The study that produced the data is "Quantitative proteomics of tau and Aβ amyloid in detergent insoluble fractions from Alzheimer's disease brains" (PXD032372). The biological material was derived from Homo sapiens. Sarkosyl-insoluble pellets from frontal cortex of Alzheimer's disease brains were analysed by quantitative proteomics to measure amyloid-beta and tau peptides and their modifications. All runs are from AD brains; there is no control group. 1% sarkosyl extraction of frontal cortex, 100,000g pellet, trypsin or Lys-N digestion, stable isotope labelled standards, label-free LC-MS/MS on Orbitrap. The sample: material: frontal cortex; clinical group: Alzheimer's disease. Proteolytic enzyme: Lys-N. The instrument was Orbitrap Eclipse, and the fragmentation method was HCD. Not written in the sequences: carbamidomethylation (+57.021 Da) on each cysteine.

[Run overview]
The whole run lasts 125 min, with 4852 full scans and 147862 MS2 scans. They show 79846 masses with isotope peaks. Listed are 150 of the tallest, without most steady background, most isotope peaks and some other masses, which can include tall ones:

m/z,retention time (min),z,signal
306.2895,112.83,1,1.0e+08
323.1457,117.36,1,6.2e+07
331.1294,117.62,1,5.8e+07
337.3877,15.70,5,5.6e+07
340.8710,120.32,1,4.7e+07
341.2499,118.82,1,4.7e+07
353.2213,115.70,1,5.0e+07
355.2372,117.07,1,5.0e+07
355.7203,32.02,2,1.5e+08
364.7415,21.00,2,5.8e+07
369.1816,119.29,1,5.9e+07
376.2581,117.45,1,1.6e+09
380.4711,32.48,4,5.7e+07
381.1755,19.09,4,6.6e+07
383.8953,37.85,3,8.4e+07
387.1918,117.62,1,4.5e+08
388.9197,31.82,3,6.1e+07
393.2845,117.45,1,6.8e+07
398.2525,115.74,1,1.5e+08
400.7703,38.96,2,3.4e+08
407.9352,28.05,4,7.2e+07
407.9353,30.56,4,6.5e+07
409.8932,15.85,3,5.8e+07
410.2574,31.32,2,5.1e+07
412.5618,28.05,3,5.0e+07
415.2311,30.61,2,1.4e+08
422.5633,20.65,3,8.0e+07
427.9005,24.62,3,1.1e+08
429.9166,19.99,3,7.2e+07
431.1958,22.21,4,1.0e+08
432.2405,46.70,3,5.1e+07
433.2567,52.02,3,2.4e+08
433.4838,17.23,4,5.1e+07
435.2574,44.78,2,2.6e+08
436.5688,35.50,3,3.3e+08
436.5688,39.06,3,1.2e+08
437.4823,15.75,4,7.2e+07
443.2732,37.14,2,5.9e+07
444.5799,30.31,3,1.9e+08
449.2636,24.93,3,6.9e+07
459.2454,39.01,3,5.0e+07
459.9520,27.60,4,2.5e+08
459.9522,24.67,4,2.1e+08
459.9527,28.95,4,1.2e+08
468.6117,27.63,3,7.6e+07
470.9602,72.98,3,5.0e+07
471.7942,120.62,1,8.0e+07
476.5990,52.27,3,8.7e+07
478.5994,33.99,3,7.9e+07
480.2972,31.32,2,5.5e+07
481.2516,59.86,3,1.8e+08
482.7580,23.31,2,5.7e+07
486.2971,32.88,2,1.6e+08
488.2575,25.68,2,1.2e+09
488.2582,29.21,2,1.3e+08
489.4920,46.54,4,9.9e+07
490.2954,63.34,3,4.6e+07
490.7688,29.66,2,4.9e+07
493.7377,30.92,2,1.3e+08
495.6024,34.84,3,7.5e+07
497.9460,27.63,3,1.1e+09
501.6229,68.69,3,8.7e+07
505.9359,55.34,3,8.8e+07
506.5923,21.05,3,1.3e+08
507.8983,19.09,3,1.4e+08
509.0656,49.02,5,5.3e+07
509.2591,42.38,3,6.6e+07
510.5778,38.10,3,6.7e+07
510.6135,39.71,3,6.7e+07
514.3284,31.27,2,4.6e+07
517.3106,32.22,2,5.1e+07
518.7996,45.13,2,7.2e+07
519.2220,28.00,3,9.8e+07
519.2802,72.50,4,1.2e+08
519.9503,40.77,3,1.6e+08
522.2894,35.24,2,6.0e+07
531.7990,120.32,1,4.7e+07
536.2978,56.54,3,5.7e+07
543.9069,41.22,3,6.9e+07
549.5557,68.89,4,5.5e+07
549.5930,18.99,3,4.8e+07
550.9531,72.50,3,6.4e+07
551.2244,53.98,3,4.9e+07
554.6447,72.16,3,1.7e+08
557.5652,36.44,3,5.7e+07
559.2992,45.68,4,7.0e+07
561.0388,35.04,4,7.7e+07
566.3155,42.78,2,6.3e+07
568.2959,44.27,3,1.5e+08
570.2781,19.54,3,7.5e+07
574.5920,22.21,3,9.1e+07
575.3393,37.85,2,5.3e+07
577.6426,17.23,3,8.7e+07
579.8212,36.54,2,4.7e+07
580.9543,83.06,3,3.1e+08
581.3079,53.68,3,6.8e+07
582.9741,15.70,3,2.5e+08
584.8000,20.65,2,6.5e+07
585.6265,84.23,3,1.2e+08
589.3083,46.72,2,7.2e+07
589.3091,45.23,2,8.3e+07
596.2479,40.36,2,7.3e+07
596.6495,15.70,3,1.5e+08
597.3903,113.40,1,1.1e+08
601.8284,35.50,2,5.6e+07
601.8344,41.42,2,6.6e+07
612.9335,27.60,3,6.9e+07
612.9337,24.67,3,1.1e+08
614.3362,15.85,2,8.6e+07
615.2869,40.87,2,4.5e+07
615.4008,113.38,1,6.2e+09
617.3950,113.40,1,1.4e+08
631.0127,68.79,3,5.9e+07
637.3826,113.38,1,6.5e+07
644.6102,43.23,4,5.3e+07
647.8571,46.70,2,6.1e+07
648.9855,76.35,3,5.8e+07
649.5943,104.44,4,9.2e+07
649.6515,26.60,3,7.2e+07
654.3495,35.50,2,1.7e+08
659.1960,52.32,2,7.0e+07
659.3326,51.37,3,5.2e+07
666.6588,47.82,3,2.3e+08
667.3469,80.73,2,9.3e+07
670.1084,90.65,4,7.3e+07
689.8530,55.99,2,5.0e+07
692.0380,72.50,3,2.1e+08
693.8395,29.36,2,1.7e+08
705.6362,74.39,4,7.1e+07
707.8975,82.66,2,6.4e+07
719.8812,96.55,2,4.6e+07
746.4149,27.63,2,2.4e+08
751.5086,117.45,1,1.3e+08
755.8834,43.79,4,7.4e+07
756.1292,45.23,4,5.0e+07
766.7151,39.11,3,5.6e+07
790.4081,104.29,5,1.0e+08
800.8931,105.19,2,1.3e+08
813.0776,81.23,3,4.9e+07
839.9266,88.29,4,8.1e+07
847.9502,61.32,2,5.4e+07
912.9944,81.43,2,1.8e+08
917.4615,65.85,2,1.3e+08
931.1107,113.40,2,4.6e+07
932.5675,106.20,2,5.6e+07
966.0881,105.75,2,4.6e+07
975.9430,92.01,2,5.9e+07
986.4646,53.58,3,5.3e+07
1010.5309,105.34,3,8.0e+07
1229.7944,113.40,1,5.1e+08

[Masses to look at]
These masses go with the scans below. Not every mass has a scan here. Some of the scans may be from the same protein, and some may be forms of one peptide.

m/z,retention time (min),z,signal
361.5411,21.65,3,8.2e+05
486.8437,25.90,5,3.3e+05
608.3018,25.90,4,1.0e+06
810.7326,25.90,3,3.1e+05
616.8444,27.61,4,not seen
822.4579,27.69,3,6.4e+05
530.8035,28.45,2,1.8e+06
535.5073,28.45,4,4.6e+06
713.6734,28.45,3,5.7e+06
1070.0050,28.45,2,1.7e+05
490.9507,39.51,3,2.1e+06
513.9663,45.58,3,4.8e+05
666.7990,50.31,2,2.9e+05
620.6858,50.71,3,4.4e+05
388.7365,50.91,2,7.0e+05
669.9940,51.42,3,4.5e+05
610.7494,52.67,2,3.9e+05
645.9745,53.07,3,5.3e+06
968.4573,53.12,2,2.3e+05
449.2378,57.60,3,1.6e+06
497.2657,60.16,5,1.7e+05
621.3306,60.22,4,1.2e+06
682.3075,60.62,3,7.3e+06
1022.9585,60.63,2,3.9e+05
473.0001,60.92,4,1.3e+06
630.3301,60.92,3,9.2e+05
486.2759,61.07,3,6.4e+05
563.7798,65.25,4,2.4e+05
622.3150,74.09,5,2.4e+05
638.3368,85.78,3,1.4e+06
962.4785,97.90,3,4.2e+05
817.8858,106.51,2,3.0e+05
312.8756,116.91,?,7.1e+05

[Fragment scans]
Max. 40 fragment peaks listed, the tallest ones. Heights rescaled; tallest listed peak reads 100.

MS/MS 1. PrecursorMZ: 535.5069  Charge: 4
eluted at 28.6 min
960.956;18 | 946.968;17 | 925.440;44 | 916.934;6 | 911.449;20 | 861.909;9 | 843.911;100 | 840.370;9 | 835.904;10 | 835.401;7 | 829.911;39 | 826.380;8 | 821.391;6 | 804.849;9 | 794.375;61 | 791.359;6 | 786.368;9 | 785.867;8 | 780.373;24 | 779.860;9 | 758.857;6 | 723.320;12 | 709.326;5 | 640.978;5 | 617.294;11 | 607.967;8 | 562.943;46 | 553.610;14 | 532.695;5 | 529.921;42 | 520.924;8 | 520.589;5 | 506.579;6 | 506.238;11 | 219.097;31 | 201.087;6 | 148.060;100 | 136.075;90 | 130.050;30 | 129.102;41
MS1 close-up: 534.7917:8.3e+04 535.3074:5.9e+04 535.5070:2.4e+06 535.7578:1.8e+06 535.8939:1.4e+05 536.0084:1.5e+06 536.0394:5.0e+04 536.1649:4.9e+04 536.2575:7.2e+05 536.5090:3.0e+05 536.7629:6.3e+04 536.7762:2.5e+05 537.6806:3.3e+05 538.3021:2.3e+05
Annotated peaks:
  148.060 y1 +E
  219.097 y2 +A
  758.857 b13++
  506.238 b13+++
  794.375 b14++ +A
  529.921 b14+++
  843.911 b15++ +V
  562.943 b15+++
  925.440 b16++ +Y
  617.294 b16+++
  960.956 b17++ +A
  640.978 b17+++
  130.050 y1-H2O
  201.087 y2-H2O
  840.370 y14-NH3++
  785.867 b14-NH3++
  835.401 b15-NH3++
  916.934 b16-NH3++
  136.075 Imm-Y
  786.368 b14-NH3++ 13C
  835.904 b15-NH3++ 13C
Best match: KIGGSERCPRCSQAVYAAE (good)
Protein: Cysteine and glycine-rich protein 1 (CSRP1, P21291)

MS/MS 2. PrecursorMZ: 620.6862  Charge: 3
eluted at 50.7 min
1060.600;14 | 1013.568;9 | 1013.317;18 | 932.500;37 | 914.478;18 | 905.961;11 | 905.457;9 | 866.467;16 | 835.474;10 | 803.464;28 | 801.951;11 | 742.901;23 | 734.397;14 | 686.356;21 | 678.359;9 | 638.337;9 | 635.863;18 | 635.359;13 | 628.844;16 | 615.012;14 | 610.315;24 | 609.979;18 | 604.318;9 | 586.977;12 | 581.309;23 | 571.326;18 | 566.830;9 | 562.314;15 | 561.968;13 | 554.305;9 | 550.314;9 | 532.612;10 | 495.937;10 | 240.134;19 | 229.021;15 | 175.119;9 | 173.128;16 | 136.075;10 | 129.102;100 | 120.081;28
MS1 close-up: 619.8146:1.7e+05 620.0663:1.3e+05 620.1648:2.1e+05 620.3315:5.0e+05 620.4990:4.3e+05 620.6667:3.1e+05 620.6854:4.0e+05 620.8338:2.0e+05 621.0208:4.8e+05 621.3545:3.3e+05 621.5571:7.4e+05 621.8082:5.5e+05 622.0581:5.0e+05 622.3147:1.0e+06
Annotated peaks:
  803.464 y7
  932.500 y8 +E
  1060.600 y9 +K
  638.337 y11++ +SQ
  801.951 y14++ +TIL
  866.467 y15++ +E
  835.474 b14++
  571.326 y5-H2O
  914.478 y8-H2O
  240.134 b2-H2O
  615.012 parent-NH3+++
Best match: KETILSQKETIRELTA (good)
Protein: Neuronal pentraxin-1 (NPTX1, Q15818)

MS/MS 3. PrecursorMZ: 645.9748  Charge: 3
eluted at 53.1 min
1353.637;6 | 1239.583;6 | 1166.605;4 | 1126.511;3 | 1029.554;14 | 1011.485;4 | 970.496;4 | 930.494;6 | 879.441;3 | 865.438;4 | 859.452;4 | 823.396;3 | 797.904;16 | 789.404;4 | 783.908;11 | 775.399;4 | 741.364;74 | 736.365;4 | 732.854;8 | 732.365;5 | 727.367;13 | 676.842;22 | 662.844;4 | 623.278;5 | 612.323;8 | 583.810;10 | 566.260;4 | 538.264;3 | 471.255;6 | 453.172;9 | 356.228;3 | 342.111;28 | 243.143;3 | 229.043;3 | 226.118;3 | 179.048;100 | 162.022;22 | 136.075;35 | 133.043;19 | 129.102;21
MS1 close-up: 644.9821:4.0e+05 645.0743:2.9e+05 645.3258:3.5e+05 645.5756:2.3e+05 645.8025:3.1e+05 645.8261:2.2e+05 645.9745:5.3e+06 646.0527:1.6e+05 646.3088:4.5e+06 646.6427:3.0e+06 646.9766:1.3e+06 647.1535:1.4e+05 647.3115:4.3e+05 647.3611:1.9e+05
Annotated peaks:
  179.048 y1 +C
  342.111 y2 +Y
  243.143 b2 +KN
  356.228 b3 +L
  471.255 b4 +D
  859.452 b8
  930.494 b9 +A
  1029.554 b10 +V
  1166.605 b11 +H
  583.810 b11++
  612.323 b12++ +G
  676.842 b13++ +E
  741.364 b14++ +E
  797.904 b15++ +I
  879.441 b16++ +Y
  226.118 b2-NH3
  732.365 b14-H2O++
  732.854 b14-NH3++
  453.172 internal HGEE
  133.043 Imm-C(cam)
  136.075 Imm-Y
Best match: KNLDSTTVAVHGEEIYC (firm)
Protein: Cysteine and glycine-rich protein 1 (CSRP1, P21291)

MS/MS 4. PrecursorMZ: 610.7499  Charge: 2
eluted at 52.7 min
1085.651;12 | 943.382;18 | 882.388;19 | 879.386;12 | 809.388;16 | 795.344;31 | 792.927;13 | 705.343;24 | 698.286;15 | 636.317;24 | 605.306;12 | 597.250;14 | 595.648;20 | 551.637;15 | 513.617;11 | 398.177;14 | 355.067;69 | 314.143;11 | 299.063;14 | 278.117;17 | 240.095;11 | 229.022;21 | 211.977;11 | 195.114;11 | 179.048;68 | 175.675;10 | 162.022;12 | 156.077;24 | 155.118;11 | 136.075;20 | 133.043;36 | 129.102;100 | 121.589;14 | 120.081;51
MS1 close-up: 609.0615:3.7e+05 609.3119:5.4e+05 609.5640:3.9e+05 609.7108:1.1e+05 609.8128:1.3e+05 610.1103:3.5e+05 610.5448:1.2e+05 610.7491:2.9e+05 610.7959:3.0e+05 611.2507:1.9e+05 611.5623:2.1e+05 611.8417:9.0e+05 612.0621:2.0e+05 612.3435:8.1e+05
Annotated peaks:
  179.048 y1 +C
  278.117 y2 +V
  636.317 b5
  943.382 b7 +CM[+15.9949]
  879.386 b7-CH4SO
  120.081 Imm-F
  133.043 Imm-C(cam)
Best match: KSCFLCM[+15.9949]VC (good)
Protein: Cysteine and glycine-rich protein 1 (CSRP1, P21291)

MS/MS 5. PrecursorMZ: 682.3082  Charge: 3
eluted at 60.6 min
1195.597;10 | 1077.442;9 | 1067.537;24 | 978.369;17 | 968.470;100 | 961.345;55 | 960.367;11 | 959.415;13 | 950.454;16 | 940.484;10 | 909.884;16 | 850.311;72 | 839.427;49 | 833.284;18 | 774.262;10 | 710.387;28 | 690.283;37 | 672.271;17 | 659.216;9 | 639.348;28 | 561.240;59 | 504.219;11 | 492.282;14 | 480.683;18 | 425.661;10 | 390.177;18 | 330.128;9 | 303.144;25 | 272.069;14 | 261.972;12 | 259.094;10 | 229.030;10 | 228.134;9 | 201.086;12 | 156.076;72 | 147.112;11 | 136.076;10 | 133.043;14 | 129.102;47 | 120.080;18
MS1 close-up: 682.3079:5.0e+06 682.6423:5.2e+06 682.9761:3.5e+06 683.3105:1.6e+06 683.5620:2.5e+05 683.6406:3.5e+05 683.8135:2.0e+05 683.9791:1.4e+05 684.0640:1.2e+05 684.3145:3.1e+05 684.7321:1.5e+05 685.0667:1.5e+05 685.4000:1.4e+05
Annotated peaks:
  156.076 y1 +H
  303.144 y2 +F
  390.177 y3 +S
  504.219 y4 +N
  561.240 y5 +G
  690.283 y6 +E
  850.311 y7 +C
  425.661 y7++
  978.369 y8 +Q
  1077.442 y9 +V
  492.282 b4
  639.348 b5 +F
  710.387 b6 +A
  839.427 b7 +E
  968.470 b8 +E
  1067.537 b9 +V
  1195.597 b10 +Q
  672.271 y6-H2O
  833.284 y7-NH3
  960.367 y8-H2O
  961.345 y8-NH3
  480.683 y8-H2O++
  950.454 b8-H2O
  201.086 internal AE
  228.134 internal VQ
  259.094 internal EE
  330.128 internal AEE
  120.080 Imm-F
  133.043 Imm-C(cam)
  136.076 Imm-Y
Best match: KTVYFAEEVQCEGNSFH (firm)
Protein: Cysteine and glycine-rich protein 1 (CSRP1, P21291)

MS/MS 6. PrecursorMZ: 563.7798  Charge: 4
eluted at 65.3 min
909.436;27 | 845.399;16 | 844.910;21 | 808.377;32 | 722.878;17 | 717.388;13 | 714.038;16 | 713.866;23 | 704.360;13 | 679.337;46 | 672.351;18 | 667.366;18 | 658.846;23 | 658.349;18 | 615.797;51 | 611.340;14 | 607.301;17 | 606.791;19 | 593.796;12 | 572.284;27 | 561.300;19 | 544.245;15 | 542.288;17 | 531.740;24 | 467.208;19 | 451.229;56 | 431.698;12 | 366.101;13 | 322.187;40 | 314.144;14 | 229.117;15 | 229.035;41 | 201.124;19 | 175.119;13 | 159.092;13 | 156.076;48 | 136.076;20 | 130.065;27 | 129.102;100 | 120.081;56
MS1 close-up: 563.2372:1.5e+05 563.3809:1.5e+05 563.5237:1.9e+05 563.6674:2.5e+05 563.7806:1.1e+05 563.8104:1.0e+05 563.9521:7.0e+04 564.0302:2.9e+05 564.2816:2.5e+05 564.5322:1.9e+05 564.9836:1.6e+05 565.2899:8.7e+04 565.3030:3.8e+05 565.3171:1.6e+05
Annotated peaks:
  175.119 y1 +R
  322.187 y2 +F
  451.229 y3 +E
  679.337 y5 +DL
  808.377 y6 +E
  909.436 y7 +T
  572.284 b9++
  615.797 b10++ +S
  672.351 b11++ +L
  722.878 b12++ +T
  844.910 b14++ +ED
  606.791 b10-H2O++
  713.866 b12-H2O++
  201.124 internal SL
  229.117 internal DL
  120.081 Imm-F
Best match: KVDLENRCQSLTEDLEFR (firm)
Protein: Lamin-B1 (LMNB1, P20700)

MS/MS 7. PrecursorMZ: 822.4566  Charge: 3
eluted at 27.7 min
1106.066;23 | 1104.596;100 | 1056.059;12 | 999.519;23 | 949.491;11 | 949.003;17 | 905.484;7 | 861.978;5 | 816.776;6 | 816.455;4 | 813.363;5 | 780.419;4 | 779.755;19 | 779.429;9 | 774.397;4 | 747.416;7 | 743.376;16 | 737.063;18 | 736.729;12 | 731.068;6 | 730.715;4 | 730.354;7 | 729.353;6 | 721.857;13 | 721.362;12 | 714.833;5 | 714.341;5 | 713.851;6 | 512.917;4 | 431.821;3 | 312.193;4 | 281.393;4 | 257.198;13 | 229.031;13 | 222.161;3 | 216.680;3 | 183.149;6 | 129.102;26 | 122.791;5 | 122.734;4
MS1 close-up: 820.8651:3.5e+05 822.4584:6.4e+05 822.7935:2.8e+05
Annotated peaks:
  747.416 y14++
  861.978 y17++ +SAA
  905.484 y18++ +S
  949.003 y19++ +S
  999.519 y20++ +T
  1056.059 y21++ +L
  1104.596 y22++ +P
  736.729 y22+++
  779.429 y23+++ +K
  257.198 b2 +KK
  129.102 b2++
  816.455 parent-NH3+++
  312.193 internal PLT
  737.063 y22+++ 13C
Best match: KKPLTSSSAAPQRPISTQRTAAAP selected as M+1 (good)
Protein: Microtubule-associated protein RP/EB family member 1 (MAPRE1, Q15691)

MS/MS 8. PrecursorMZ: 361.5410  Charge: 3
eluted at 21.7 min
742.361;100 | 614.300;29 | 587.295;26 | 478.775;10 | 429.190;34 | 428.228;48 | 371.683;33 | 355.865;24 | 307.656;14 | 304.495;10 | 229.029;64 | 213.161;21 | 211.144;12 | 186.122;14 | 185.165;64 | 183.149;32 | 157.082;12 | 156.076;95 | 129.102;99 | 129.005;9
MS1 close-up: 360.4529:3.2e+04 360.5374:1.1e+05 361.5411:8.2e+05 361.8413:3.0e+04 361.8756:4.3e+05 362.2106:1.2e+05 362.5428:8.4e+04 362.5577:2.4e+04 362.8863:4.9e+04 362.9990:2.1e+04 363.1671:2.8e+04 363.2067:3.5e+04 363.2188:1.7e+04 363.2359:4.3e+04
Annotated peaks:
  156.076 y1 +H
  429.190 y3 +SW
  614.300 y5 +GK
  307.656 y5++
  742.361 y7 +GA
  371.683 y7++
  428.228 y8++ +I
  211.144 b2-NH3
  355.865 parent-NH3+++
  185.165 internal VI-CO
  186.122 internal GK
  213.161 internal VI
Best match: KVIGAGKSWH (firm)
Protein: Cysteine and glycine-rich protein 1 (CSRP1, P21291)

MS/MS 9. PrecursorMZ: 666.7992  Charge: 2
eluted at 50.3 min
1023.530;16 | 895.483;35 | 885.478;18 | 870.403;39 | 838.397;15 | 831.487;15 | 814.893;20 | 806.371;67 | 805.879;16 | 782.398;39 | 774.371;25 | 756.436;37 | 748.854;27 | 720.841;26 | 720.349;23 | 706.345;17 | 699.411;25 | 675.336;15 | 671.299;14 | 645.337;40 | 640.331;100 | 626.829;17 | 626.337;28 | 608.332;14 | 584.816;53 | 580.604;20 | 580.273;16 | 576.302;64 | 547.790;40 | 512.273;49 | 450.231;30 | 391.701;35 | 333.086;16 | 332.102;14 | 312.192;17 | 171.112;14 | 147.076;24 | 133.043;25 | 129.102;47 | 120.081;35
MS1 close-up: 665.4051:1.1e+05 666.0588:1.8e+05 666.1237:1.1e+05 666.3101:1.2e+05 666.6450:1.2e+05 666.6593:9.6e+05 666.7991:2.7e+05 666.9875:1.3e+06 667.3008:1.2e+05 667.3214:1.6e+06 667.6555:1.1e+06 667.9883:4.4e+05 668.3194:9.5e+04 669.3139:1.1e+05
Annotated peaks:
  129.102 y1-H2O
  120.081 Imm-F
  133.043 Imm-C(cam)
Best match: KSCFLCMVCK (tentative)
Protein: Cysteine and glycine-rich protein 1 (CSRP1, P21291), if the peptide is right

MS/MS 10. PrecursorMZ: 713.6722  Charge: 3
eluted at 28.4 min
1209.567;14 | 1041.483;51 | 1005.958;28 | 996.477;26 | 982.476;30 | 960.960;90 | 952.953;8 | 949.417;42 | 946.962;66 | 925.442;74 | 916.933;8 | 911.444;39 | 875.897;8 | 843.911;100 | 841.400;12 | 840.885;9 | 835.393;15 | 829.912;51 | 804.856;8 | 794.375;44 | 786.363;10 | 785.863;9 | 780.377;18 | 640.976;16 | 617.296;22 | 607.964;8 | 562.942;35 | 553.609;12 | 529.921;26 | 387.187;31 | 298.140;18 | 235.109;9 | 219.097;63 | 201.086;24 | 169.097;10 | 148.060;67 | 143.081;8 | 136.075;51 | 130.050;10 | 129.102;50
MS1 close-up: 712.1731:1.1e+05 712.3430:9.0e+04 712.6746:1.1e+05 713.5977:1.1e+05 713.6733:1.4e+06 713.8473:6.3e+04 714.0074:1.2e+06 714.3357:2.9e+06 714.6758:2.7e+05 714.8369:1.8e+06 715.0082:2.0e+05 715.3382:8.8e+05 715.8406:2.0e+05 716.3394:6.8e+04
The same neutral mass as scan 1, at another charge and at about the same time. The peaks in common include that scan's b14++, b15++, b16++, b17++, y1 and y2.
Annotated peaks:
  148.060 y1 +E
  219.097 y2 +A
  949.417 y17++
  1005.958 y18++ +I
  794.375 b14++
  843.911 b15++ +V
  925.442 b16++ +Y
  960.960 b17++ +A
  996.477 b18++ +A
  130.050 y1-H2O
  201.086 y2-H2O
  785.863 b14-NH3++
  835.393 b15-NH3++
  916.933 b16-NH3++
  143.081 internal AA
  235.109 internal YA
  136.075 Imm-Y
  786.363 b14-NH3++ 13C
Best match: KIGGSERCPRCSQAVYAAE (good)
Protein: Cysteine and glycine-rich protein 1 (CSRP1, P21291)
Probably co-isolated: KESEPQAAAEPAEA, 2+, precursor 714.33. Ions: y4 387.187, b8 841.400, b10 1041.483, b12 1209.567

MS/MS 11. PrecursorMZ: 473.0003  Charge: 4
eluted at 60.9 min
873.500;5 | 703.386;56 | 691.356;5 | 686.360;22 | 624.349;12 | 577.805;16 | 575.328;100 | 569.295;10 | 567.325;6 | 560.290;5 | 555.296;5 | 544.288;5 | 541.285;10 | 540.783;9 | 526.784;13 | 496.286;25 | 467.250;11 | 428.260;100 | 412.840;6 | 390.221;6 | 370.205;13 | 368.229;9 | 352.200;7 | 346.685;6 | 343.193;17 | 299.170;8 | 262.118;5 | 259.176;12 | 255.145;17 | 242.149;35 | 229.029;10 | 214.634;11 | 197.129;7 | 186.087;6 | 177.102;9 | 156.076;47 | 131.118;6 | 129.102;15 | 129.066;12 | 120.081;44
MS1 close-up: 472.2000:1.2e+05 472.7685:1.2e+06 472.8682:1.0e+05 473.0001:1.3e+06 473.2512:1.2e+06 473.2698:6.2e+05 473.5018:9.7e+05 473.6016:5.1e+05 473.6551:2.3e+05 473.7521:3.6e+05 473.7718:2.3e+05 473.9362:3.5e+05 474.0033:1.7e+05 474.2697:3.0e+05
Annotated peaks:
  156.076 y1 +H
  255.145 y2 +V
  368.229 y3 +L
  496.286 y5 +GA
  567.325 y6 +A
  624.349 y7 +G
  544.288 b5
  467.250 b9++
  540.783 b10++ +F
  569.295 b11++ +G
  560.290 b11-H2O++
  186.087 internal GAG
  242.149 internal GAL
  262.118 internal GFG
  120.081 Imm-F
  541.285 b10++ 13C
Best match: KNFGPKGFGFGQGAGALVH (firm)
Protein: Cysteine and glycine-rich protein 1 (CSRP1, P21291)

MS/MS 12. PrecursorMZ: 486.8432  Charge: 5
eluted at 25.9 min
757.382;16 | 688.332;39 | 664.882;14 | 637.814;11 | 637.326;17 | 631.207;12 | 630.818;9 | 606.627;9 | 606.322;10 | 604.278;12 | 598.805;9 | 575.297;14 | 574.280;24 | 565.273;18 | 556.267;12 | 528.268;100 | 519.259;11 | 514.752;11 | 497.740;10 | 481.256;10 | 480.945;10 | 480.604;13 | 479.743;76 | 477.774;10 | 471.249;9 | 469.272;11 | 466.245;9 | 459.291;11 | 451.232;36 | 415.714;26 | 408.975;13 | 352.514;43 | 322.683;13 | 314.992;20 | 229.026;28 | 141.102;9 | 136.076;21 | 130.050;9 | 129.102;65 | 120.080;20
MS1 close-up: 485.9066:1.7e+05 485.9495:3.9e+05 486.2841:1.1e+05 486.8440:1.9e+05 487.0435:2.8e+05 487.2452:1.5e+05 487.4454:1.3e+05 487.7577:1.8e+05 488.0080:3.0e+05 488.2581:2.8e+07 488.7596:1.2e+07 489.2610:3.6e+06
Annotated peaks:
  322.683 y7++
  415.714 y9++ +GE
  451.232 y10++ +A
  479.743 y11++ +G
  528.268 y12++ +P
  352.514 y12+++
  574.280 b10++
  630.818 b11++ +L
  688.332 b12++ +D
  519.259 y12-H2O++
  141.102 b3-H2O++
  514.752 b9-H2O++
  565.273 b10-H2O++
Best match: KLGRCESQSTLDPGAGEARAGGGR (good)
Protein: Neuronal pentraxin-1 (NPTX1, Q15818)

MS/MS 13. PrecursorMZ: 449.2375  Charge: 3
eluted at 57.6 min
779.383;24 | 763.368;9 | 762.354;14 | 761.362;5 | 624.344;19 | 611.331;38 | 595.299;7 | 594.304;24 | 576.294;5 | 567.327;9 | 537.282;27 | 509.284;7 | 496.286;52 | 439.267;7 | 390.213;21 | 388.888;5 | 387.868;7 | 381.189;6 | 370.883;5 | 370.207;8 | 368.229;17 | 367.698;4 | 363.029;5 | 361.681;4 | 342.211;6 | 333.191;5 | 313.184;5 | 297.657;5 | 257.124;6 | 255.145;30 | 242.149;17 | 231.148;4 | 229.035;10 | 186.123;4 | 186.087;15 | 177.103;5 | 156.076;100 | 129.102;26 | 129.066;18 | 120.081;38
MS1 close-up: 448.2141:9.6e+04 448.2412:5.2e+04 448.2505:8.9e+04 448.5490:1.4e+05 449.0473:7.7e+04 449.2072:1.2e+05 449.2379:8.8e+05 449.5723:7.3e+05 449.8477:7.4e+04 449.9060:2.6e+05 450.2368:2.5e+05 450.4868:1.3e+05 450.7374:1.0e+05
Against scan 11, the neutral mass is about 543.28 Da lighter. The peaks in common include that scan's y1, y2, y3, y5, y6 and y7. Moved by the same mass, divided by the ion's charge: that scan's b11++ to 297.657 (b6++ here).
Annotated peaks:
  156.076 y1 +H
  255.145 y2 +V
  368.229 y3 +L
  439.267 y4 +A
  496.286 y5 +G
  567.327 y6 +A
  624.344 y7 +G
  186.123 b2 +KG
  333.191 b3 +F
  390.213 b4 +G
  537.282 b5 +F
  594.304 b6 +G
  297.657 b6++
  361.681 b7++ +Q
  779.383 b8 +G
  576.294 b6-H2O
  761.362 b8-H2O
  762.354 b8-NH3
  381.189 b8-H2O++
  509.284 a5
  129.066 internal GA
  186.087 internal GQ
  242.149 internal GAL
  257.124 internal QGA
  313.184 internal AGAL
  120.081 Imm-F
Best match: KGFGFGQGAGALVH (firm)
Protein: Cysteine and glycine-rich protein 1 (CSRP1, P21291)

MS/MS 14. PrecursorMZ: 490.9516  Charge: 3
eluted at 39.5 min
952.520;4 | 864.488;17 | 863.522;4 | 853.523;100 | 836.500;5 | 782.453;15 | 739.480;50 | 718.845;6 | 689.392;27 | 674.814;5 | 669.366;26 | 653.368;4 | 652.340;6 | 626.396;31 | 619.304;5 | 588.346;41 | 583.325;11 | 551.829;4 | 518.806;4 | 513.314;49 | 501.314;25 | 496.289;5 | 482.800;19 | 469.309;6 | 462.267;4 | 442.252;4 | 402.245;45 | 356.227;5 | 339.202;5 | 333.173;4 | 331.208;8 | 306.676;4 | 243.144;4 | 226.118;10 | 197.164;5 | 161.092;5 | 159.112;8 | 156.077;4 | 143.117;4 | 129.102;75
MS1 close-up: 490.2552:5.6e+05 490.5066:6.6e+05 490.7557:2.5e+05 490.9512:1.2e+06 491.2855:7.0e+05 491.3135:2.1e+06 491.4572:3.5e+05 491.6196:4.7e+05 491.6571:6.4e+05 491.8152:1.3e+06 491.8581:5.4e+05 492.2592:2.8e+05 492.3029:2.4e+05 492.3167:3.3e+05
Annotated peaks:
  331.208 y3 +VRG
  402.245 y4 +A
  501.314 y5 +V
  588.346 y6 +S
  689.392 y7 +T
  306.676 b6++
  669.366 b7 +G
  782.453 b8 +L
  442.252 b9++ +T
  652.340 b7-NH3
  952.520 b10-H2O
Best match: KAINQGGLTSVAVRG (firm)
Protein: Proteasome subunit alpha type-6 (PSMA6, P60900)

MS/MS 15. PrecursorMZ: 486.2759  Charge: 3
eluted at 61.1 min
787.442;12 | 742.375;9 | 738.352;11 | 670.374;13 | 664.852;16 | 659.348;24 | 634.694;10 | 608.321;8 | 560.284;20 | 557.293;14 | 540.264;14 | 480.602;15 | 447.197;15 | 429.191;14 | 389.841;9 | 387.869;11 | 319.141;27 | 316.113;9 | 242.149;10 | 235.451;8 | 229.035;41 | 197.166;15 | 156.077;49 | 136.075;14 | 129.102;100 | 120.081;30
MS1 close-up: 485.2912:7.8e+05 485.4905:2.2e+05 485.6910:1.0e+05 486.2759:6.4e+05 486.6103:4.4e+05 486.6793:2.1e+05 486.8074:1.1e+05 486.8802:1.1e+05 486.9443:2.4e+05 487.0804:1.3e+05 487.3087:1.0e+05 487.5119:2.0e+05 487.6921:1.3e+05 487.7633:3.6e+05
Annotated peaks:
  156.077 y1 +H
  319.141 y2 +Y
  447.197 y3 +Q
  560.284 y4 +L
  659.348 y5 +V
  787.442 y6 +K
  608.321 y10++
  664.852 y11++ +I
  557.293 b5
  670.374 b6 +I
  540.264 b5-NH3
  480.602 parent-NH3+++
  242.149 internal LQ
  316.113 internal EDA
  136.075 Imm-Y
Best match: KIEDAIKVLQYH (firm)
Protein: Diphosphoinositol polyphosphate phosphohydrolase 1 (NUDT3, O95989)

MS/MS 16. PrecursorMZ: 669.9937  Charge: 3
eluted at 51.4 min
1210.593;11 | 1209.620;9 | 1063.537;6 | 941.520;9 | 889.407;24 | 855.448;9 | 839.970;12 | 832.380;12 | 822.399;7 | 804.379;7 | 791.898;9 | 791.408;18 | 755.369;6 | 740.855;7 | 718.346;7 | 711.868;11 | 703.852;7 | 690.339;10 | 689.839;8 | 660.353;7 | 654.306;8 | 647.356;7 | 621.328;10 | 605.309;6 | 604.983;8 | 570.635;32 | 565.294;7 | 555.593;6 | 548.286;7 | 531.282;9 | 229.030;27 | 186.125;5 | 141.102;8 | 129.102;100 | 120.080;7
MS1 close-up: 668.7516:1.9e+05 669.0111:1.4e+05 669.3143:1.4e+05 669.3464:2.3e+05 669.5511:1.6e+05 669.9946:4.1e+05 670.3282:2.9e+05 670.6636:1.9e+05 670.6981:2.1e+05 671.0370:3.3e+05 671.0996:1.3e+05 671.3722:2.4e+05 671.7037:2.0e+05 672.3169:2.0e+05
Annotated peaks:
  186.125 b2 +KG
  654.306 b12++
  689.839 b13++ +A
  718.346 b14++ +G
  832.380 b17++ +GNG
  889.407 b18++ +N
  690.339 b13++ 13C
Best match: KGNPICSLHDQGAGGNGNVL (good)
Protein: Phosphoribosylformylglycinamidine synthase (PFAS, O15067)

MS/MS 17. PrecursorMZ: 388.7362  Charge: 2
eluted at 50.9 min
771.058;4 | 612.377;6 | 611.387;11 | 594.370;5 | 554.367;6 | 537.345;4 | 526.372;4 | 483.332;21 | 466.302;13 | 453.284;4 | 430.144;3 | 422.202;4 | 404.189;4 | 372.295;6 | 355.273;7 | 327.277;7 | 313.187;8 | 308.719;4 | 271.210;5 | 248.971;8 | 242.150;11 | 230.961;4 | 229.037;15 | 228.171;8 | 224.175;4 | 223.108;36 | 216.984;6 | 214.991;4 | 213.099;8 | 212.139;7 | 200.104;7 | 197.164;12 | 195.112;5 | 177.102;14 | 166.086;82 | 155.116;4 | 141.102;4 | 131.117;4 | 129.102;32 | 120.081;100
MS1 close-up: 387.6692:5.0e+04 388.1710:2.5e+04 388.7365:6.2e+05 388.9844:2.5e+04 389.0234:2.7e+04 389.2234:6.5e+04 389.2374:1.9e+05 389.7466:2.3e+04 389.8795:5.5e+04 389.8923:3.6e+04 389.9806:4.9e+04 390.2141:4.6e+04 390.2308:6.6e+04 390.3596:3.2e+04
Annotated peaks:
  166.086 y1 +F
  223.108 y2 +G
  422.202 y4 +QA
  355.273 b3 +KIL
  483.332 b4 +Q
  554.367 b5 +A
  611.387 b6 +G
  224.175 b2-H2O
  466.302 b4-NH3
  537.345 b5-NH3
  327.277 a3
  526.372 a5
  200.104 internal QA
  242.150 internal LQ
  313.187 internal LQA
  120.081 Imm-F
Best match: KILQAGF (fair)
Protein: Microtubule-associated protein RP/EB family member 1 (MAPRE1, Q15691), if the peptide is right

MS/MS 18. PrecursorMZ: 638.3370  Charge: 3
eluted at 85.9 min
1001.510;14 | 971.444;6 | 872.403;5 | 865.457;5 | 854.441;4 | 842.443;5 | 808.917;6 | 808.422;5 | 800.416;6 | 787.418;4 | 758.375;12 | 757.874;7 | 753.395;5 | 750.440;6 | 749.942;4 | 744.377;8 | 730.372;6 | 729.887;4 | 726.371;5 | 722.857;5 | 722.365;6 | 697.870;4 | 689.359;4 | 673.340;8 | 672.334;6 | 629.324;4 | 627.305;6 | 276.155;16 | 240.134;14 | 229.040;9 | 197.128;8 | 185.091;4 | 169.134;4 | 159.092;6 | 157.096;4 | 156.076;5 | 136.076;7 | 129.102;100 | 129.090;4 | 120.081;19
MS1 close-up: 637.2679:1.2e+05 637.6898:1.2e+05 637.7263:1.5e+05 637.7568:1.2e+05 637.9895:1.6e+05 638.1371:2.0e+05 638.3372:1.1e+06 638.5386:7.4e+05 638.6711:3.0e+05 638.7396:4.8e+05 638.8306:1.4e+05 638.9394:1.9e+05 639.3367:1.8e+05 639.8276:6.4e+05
Annotated peaks:
  808.422 b8
  722.365 b14++
  757.874 b15++ +A
  120.081 Imm-F
  758.375 b15++ 13C
Best match: KVGADLSHVFCASAAAPVI (tentative)
Protein: ATP-dependent (S)-NAD(P)H-hydrate dehydratase (NAXD, Q8IW45), if the peptide is right

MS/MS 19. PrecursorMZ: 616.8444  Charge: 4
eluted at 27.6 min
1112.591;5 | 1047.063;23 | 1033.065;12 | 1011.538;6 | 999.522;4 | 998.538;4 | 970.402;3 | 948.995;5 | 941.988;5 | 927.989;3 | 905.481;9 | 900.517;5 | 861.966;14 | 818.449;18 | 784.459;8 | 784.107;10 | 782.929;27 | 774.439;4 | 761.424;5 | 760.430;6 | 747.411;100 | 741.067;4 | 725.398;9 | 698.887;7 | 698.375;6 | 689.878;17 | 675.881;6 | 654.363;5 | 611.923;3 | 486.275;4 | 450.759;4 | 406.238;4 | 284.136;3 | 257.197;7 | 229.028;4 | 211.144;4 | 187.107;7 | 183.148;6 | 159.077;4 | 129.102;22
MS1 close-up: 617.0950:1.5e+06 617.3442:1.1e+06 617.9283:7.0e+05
Annotated peaks:
  187.107 y2 +AP
  1112.591 y11
  698.887 y13++ +QR
  747.411 y14++ +P
  782.929 y15++ +A
  818.449 y16++ +A
  861.966 y17++ +S
  905.481 y18++ +S
  948.995 y19++ +S
  999.522 y20++ +T
  257.197 b2 +KK
  129.102 b2++
  900.517 b9
  450.759 b9++
  486.275 b10++ +A
  689.878 y13-H2O++
  1047.063 y21-H2O++
  406.238 b8-H2O++
  159.077 internal SA
  183.148 internal PL-CO
  211.144 internal PL
Best match: KKPLTSSSAAPQRPISTQRTAAAP (firm)
Protein: Microtubule-associated protein RP/EB family member 1 (MAPRE1, Q15691)

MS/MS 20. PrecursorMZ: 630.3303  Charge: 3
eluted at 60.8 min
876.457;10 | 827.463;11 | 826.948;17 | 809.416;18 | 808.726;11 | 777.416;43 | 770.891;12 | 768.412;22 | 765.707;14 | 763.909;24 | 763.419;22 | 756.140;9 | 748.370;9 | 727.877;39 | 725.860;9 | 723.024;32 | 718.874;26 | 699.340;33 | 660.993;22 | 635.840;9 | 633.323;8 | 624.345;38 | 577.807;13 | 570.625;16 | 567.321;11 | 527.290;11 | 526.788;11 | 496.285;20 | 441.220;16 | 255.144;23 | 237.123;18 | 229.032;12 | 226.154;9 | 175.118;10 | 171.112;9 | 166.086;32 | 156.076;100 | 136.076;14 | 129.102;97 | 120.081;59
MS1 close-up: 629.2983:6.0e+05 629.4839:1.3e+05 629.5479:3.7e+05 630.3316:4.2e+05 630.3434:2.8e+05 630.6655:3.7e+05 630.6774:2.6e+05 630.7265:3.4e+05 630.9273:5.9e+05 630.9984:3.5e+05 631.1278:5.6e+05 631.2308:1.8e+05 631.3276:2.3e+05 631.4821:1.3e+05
The same neutral mass as scan 11, in a different charge state and at about the same time. The peaks in common include scan 11's y1, y2, y5, y6 and y7.
Annotated peaks:
  156.076 y1 +H
  255.144 y2 +V
  496.285 y5 +GAL
  567.321 y6 +A
  624.345 y7 +G
  809.416 y9 +GQ
  876.457 b8
  633.323 b12++
  725.860 b15++ +GAG
  120.081 Imm-F
Best match: KNFGPKGFGFGQGAGALVH (good)
Protein: Cysteine and glycine-rich protein 1 (CSRP1, P21291)

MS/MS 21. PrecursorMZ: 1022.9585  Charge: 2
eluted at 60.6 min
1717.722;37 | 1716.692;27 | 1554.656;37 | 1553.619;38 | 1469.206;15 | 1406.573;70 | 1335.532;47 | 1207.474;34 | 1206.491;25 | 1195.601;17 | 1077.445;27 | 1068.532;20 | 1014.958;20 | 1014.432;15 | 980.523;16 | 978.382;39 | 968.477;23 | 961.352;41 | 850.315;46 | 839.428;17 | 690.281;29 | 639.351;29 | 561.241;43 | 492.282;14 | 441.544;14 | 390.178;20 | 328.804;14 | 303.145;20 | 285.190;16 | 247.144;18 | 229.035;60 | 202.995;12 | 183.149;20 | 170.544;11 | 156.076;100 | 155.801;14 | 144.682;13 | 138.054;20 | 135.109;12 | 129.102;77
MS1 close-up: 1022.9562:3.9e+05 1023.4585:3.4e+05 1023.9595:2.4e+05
Same neutral mass as scan 5, in a different charge state and at about the same time. The peaks in common include scan 5's y1, y2, y3, y5, y6, y7, y8 and y9.
Annotated peaks:
  156.076 y1 +H
  303.145 y2 +F
  390.178 y3 +S
  561.241 y5 +GN
  690.281 y6 +E
  850.315 y7 +C
  978.382 y8 +Q
  1077.445 y9 +V
  1206.491 y10 +E
  1335.532 y11 +E
  1406.573 y12 +A
  1553.619 y13 +F
  1716.692 y14 +Y
  492.282 b4
  639.351 b5 +F
  839.428 b7 +AE
  968.477 b8 +E
  1195.601 b10 +VQ
  961.352 y8-NH3
  1014.432 parent-NH3++
Best match: KTVYFAEEVQCEGNSFH (firm)
Protein: Cysteine and glycine-rich protein 1 (CSRP1, P21291)

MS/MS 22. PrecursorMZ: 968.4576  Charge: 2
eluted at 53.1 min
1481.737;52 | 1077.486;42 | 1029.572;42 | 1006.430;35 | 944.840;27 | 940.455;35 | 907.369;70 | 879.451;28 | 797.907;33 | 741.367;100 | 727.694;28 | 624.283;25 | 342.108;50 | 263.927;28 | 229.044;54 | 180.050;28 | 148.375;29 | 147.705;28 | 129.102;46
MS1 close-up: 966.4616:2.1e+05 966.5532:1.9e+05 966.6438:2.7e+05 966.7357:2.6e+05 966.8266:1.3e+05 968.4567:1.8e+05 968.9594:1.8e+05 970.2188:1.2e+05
The same neutral mass as scan 3, in a different charge state and at about the same time. Shared peaks include that scan's b10, b14++, b15++, b16++ and y2.
Annotated peaks:
  342.108 y2 +YC
  907.369 y7
  1006.430 y8 +V
  1077.486 y9 +A
  1029.572 b10
  1481.737 b14
  741.367 b14++
  797.907 b15++ +I
  879.451 b16++ +Y
Best match: KNLDSTTVAVHGEEIYC (good)
Protein: Cysteine and glycine-rich protein 1 (CSRP1, P21291)

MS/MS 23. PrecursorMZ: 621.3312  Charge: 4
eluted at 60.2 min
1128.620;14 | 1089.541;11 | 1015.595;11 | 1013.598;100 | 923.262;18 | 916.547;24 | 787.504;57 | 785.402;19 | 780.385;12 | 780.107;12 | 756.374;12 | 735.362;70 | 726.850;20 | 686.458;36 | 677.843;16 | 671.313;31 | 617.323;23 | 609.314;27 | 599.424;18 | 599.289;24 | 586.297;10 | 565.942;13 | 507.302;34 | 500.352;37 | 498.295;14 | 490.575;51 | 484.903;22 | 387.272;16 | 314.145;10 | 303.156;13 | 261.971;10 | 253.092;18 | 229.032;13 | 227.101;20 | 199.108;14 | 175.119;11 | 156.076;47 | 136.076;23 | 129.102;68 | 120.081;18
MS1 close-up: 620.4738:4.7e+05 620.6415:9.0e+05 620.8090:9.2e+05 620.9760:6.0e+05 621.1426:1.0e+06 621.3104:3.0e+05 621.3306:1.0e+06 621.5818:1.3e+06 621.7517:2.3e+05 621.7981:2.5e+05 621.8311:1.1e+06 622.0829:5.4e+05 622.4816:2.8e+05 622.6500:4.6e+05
Annotated peaks:
  175.119 y1 +R
  387.272 y3 +VL
  500.352 y4 +L
  599.424 y5 +V
  686.458 y6 +S
  787.504 y7 +T
  916.547 y8 +E
  1013.598 y9 +P
  507.302 y9++
  1128.620 y10 +D
  785.402 y21+++
  609.314 b11++
  677.843 b12++ +H
  735.362 b13++ +D
  490.575 b13+++
  565.942 b15+++ +PE
  498.295 y9-H2O++
  726.850 b13-NH3++
  1089.541 b20-NH3++
  199.108 internal PE-CO
  227.101 internal PE
  253.092 internal HD
  120.081 Imm-F
Best match: KGSPESRLSFQHDPETSVLVLR (firm)
Protein: Neutral alpha-glucosidase AB (GANAB, Q14697)

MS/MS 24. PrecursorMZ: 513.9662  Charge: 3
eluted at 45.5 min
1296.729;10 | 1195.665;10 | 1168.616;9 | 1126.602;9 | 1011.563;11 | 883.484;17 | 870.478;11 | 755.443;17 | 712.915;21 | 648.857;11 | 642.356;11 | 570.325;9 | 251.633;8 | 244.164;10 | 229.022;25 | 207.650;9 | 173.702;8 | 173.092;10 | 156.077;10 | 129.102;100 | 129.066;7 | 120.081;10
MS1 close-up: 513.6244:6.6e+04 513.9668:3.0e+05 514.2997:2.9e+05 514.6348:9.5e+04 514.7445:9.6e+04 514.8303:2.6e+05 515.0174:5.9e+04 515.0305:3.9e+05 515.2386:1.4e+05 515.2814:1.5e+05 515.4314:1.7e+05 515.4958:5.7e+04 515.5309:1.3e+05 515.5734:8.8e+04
Annotated peaks:
  244.164 y2 +KP
  1126.602 y9
  1296.729 b11
  648.857 b11++
  712.915 b12++ +K
Best match: KTALQQLERIDKP (good)
Protein: Dual specificity calcium/calmodulin-dependent 3',5'-cyclic nucleotide phosphodiesterase 1B (PDE1B, Q01064)

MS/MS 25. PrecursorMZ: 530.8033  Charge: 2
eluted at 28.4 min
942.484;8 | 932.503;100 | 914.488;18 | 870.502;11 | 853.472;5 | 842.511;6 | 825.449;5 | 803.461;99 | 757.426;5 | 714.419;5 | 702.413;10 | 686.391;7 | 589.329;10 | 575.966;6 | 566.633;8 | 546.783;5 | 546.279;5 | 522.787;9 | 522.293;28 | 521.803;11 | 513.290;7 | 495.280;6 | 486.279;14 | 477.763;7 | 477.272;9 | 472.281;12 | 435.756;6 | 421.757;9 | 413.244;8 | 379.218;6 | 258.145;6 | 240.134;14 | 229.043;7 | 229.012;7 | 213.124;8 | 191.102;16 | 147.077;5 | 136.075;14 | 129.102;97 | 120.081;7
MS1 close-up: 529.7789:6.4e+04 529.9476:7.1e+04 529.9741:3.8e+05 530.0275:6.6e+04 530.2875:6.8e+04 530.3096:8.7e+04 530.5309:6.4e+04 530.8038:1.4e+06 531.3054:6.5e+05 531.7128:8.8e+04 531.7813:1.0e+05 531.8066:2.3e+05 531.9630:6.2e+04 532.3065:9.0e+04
Relative to scan 2, this peptide measures about 799.44 Da lighter. Recurring here: scan 2's y7 and y8. Shifted by that mass, divided by the ion's charge: that scan's b14++ to 435.756 (b7++ here).
Annotated peaks:
  191.102 y2 +TA
  589.329 y5 +REL
  702.413 y6 +I
  803.461 y7 +T
  932.503 y8 +E
  258.145 b2 +KE
  472.281 b4 +TI
  757.426 b6 +RE
  870.502 b7 +L
  435.756 b7++
  486.279 b8++ +T
  914.488 y8-H2O
  240.134 b2-H2O
  853.472 b7-NH3
  477.272 b8-H2O++
  477.763 b8-NH3++
  842.511 a7
  521.803 parent-H2O++
  522.293 parent-NH3++
Best match: KETIRELTA (firm)
Protein: Neuronal pentraxin-1 (NPTX1, Q15818)

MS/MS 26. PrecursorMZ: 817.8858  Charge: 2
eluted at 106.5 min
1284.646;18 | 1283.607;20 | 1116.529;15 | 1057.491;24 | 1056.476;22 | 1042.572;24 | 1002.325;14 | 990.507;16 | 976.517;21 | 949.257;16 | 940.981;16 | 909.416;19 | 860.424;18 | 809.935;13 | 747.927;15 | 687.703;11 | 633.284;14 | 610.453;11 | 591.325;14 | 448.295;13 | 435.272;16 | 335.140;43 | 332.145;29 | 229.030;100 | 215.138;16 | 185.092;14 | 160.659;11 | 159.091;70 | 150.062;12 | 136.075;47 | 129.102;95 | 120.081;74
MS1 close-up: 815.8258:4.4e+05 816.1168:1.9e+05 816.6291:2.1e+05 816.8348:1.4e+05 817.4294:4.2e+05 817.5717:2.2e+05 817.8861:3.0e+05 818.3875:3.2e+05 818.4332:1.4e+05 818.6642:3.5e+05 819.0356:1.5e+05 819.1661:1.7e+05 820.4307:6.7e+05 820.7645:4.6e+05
Annotated peaks:
  1116.529 y8
  909.416 b7
  1056.476 b8 +F
  1283.607 b10 +VQ
  120.081 Imm-F
  159.091 Imm-W
Best match: KFQDNFEFVQWF (good)
Protein: Microtubule-associated protein RP/EB family member 1 (MAPRE1, Q15691)

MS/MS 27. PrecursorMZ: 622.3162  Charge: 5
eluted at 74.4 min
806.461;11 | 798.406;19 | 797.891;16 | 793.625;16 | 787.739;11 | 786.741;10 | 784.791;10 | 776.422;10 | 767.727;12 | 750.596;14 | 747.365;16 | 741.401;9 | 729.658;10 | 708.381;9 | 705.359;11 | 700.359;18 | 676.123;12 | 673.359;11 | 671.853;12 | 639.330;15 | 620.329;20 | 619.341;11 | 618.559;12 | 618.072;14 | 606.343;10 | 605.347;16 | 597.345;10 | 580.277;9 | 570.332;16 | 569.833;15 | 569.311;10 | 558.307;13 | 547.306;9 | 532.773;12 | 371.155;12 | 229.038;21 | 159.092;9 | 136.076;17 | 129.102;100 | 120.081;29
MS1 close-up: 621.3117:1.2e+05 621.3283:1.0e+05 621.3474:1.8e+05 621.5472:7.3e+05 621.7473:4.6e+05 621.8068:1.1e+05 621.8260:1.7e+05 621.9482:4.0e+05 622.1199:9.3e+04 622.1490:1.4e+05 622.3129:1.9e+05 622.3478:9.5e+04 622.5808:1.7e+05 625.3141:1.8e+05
Annotated peaks:
  532.773 y9++
  639.330 y11++ +NV
  747.365 y13++ +SE
  797.891 y14++ +T
  671.853 b11++
  700.359 b12++ +G
  705.359 b19+++
  798.406 b14-H2O++
  120.081 Imm-F
Best match: KEKARDCLIPMGITSENVAERFGISRE selected as M+1 (good)
Protein: 3-ketoacyl-CoA thiolase, peroxisomal (ACAA1, P09110)

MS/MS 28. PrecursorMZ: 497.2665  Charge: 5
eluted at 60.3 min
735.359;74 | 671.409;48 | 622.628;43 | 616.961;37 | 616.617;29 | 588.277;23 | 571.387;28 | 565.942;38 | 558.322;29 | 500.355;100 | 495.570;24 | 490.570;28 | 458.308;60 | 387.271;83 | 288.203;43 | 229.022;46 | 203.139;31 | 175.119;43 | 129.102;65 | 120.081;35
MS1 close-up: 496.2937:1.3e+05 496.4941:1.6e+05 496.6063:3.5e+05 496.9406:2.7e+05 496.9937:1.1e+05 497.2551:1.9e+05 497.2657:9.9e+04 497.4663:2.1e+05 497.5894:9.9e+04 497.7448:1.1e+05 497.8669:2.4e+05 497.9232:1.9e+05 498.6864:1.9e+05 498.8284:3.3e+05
The same neutral mass as scan 23, at another charge and at about the same time. Recurring here: scan 23's b13++, b15+++, y1, y3 and y4.
Annotated peaks:
  175.119 y1 +R
  288.203 y2 +L
  387.271 y3 +V
  500.355 y4 +L
  735.359 b13++
  565.942 b15+++ +PE
  120.081 Imm-F
Best match: KGSPESRLSFQHDPETSVLVLR (good)
Protein: Neutral alpha-glucosidase AB (GANAB, Q14697)

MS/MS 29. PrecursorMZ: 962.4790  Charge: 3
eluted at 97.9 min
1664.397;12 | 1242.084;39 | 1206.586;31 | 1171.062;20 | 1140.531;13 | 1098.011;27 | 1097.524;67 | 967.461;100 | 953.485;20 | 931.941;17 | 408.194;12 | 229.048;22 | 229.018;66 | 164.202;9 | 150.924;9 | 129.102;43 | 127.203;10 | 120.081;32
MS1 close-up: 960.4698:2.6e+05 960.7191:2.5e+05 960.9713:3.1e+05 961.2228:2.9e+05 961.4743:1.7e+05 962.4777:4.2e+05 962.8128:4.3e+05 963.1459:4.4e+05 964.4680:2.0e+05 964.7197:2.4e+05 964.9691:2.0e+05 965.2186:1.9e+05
Annotated peaks:
  931.941 b18++
  967.461 b19++ +A
  1097.524 b21++ +PY
  1171.062 b22++ +F
  1206.586 b23++ +A
  1242.084 b24++ +A
  408.194 internal PYF
  120.081 Imm-F
Best match: KGQDGRIGVVGGCQEYTGAPYFAAISAL (tentative)
Protein: ATP-dependent (S)-NAD(P)H-hydrate dehydratase (NAXD, Q8IW45), if the peptide is right

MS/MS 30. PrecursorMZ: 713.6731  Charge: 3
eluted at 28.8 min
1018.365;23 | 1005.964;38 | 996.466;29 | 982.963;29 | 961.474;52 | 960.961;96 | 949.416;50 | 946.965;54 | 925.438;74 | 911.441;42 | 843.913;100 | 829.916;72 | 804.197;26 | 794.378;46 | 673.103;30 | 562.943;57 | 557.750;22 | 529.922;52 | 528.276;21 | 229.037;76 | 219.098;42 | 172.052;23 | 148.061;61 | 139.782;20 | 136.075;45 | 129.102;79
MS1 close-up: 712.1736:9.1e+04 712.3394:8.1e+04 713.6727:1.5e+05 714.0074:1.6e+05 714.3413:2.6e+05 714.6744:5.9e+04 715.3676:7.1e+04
The same neutral mass as scan 1, in a different charge state and at about the same time. Shared peaks include that scan's b14++, b15++, b16++, b17++, y1 and y2.
Annotated peaks:
  148.061 y1 +E
  219.098 y2 +A
  949.416 y17++
  1005.964 y18++ +I
  794.378 b14++
  843.913 b15++ +V
  925.438 b16++ +Y
  960.961 b17++ +A
  136.075 Imm-Y
Best match: KIGGSERCPRCSQAVYAAE (good)
Protein: Cysteine and glycine-rich protein 1 (CSRP1, P21291)

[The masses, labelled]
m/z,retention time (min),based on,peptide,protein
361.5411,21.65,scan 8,KVIGAGKSWH,CSRP1
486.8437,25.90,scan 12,KLGRCESQSTLDPGAGEARAGGGR,NPTX1
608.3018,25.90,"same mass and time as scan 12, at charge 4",KLGRCESQSTLDPGAGEARAGGGR,NPTX1
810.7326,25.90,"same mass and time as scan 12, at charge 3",KLGRCESQSTLDPGAGEARAGGGR,NPTX1
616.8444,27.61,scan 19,KKPLTSSSAAPQRPISTQRTAAAP,MAPRE1
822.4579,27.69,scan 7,KKPLTSSSAAPQRPISTQRTAAAP selected as M+1,MAPRE1
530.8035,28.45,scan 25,KETIRELTA,NPTX1
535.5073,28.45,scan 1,KIGGSERCPRCSQAVYAAE,CSRP1
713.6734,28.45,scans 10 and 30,KIGGSERCPRCSQAVYAAE,CSRP1
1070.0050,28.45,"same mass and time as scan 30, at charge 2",KIGGSERCPRCSQAVYAAE,CSRP1
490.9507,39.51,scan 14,KAINQGGLTSVAVRG,PSMA6
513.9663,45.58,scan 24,KTALQQLERIDKP,PDE1B
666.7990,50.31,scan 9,KSCFLCMVCK (uncertain),"CSRP1, if the peptide is right"
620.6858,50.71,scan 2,KETILSQKETIRELTA,NPTX1
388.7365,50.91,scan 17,KILQAGF (uncertain),"MAPRE1, if the peptide is right"
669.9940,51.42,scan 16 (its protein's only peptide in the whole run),KGNPICSLHDQGAGGNGNVL,PFAS (rests on one peptide)
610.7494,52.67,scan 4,KSCFLCM[+15.9949]VC,CSRP1
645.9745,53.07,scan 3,KNLDSTTVAVHGEEIYC,CSRP1
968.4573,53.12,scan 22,KNLDSTTVAVHGEEIYC,CSRP1
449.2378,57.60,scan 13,KGFGFGQGAGALVH,CSRP1
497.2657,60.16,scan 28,KGSPESRLSFQHDPETSVLVLR,GANAB
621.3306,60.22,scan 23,KGSPESRLSFQHDPETSVLVLR,GANAB
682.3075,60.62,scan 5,KTVYFAEEVQCEGNSFH,CSRP1
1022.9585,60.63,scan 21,KTVYFAEEVQCEGNSFH,CSRP1
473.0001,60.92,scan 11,KNFGPKGFGFGQGAGALVH,CSRP1
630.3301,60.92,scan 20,KNFGPKGFGFGQGAGALVH,CSRP1
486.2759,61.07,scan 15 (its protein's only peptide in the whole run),KIEDAIKVLQYH,NUDT3 (rests on one peptide)
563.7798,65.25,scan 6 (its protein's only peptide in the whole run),KVDLENRCQSLTEDLEFR,LMNB1 (rests on one peptide)
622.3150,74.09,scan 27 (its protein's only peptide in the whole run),KEKARDCLIPMGITSENVAERFGISRE selected as M+1,ACAA1 (rests on one peptide)
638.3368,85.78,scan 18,KVGADLSHVFCASAAAPVI (uncertain),"NAXD, if the peptide is right"
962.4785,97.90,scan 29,KGQDGRIGVVGGCQEYTGAPYFAAISAL (uncertain),"NAXD, if the peptide is right"
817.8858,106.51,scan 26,KFQDNFEFVQWF,MAPRE1
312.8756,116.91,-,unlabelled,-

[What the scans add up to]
- Scans 1, 3, 4, 5, 8, 10, 11, 13, 20, 21, 22 and 30: 7 peptides of Cysteine and glycine-rich protein 1 (CSRP1, P21291). These scans cover residues 15-40, 42-58, 112-140 and 173-191 of its 193 residues. Scan 9 may belong here too.
- Scans 2, 12 and 25: 3 peptides of Neuronal pentraxin-1 (NPTX1, Q15818). These scans cover residues 69-108 of its 432 residues.
- Scans 7, 19 and 26: 2 peptides of Microtubule-associated protein RP/EB family member 1 (MAPRE1, Q15691). These scans cover residues 100-111 and 150-173 of its 268 residues. Scan 17 may belong here too.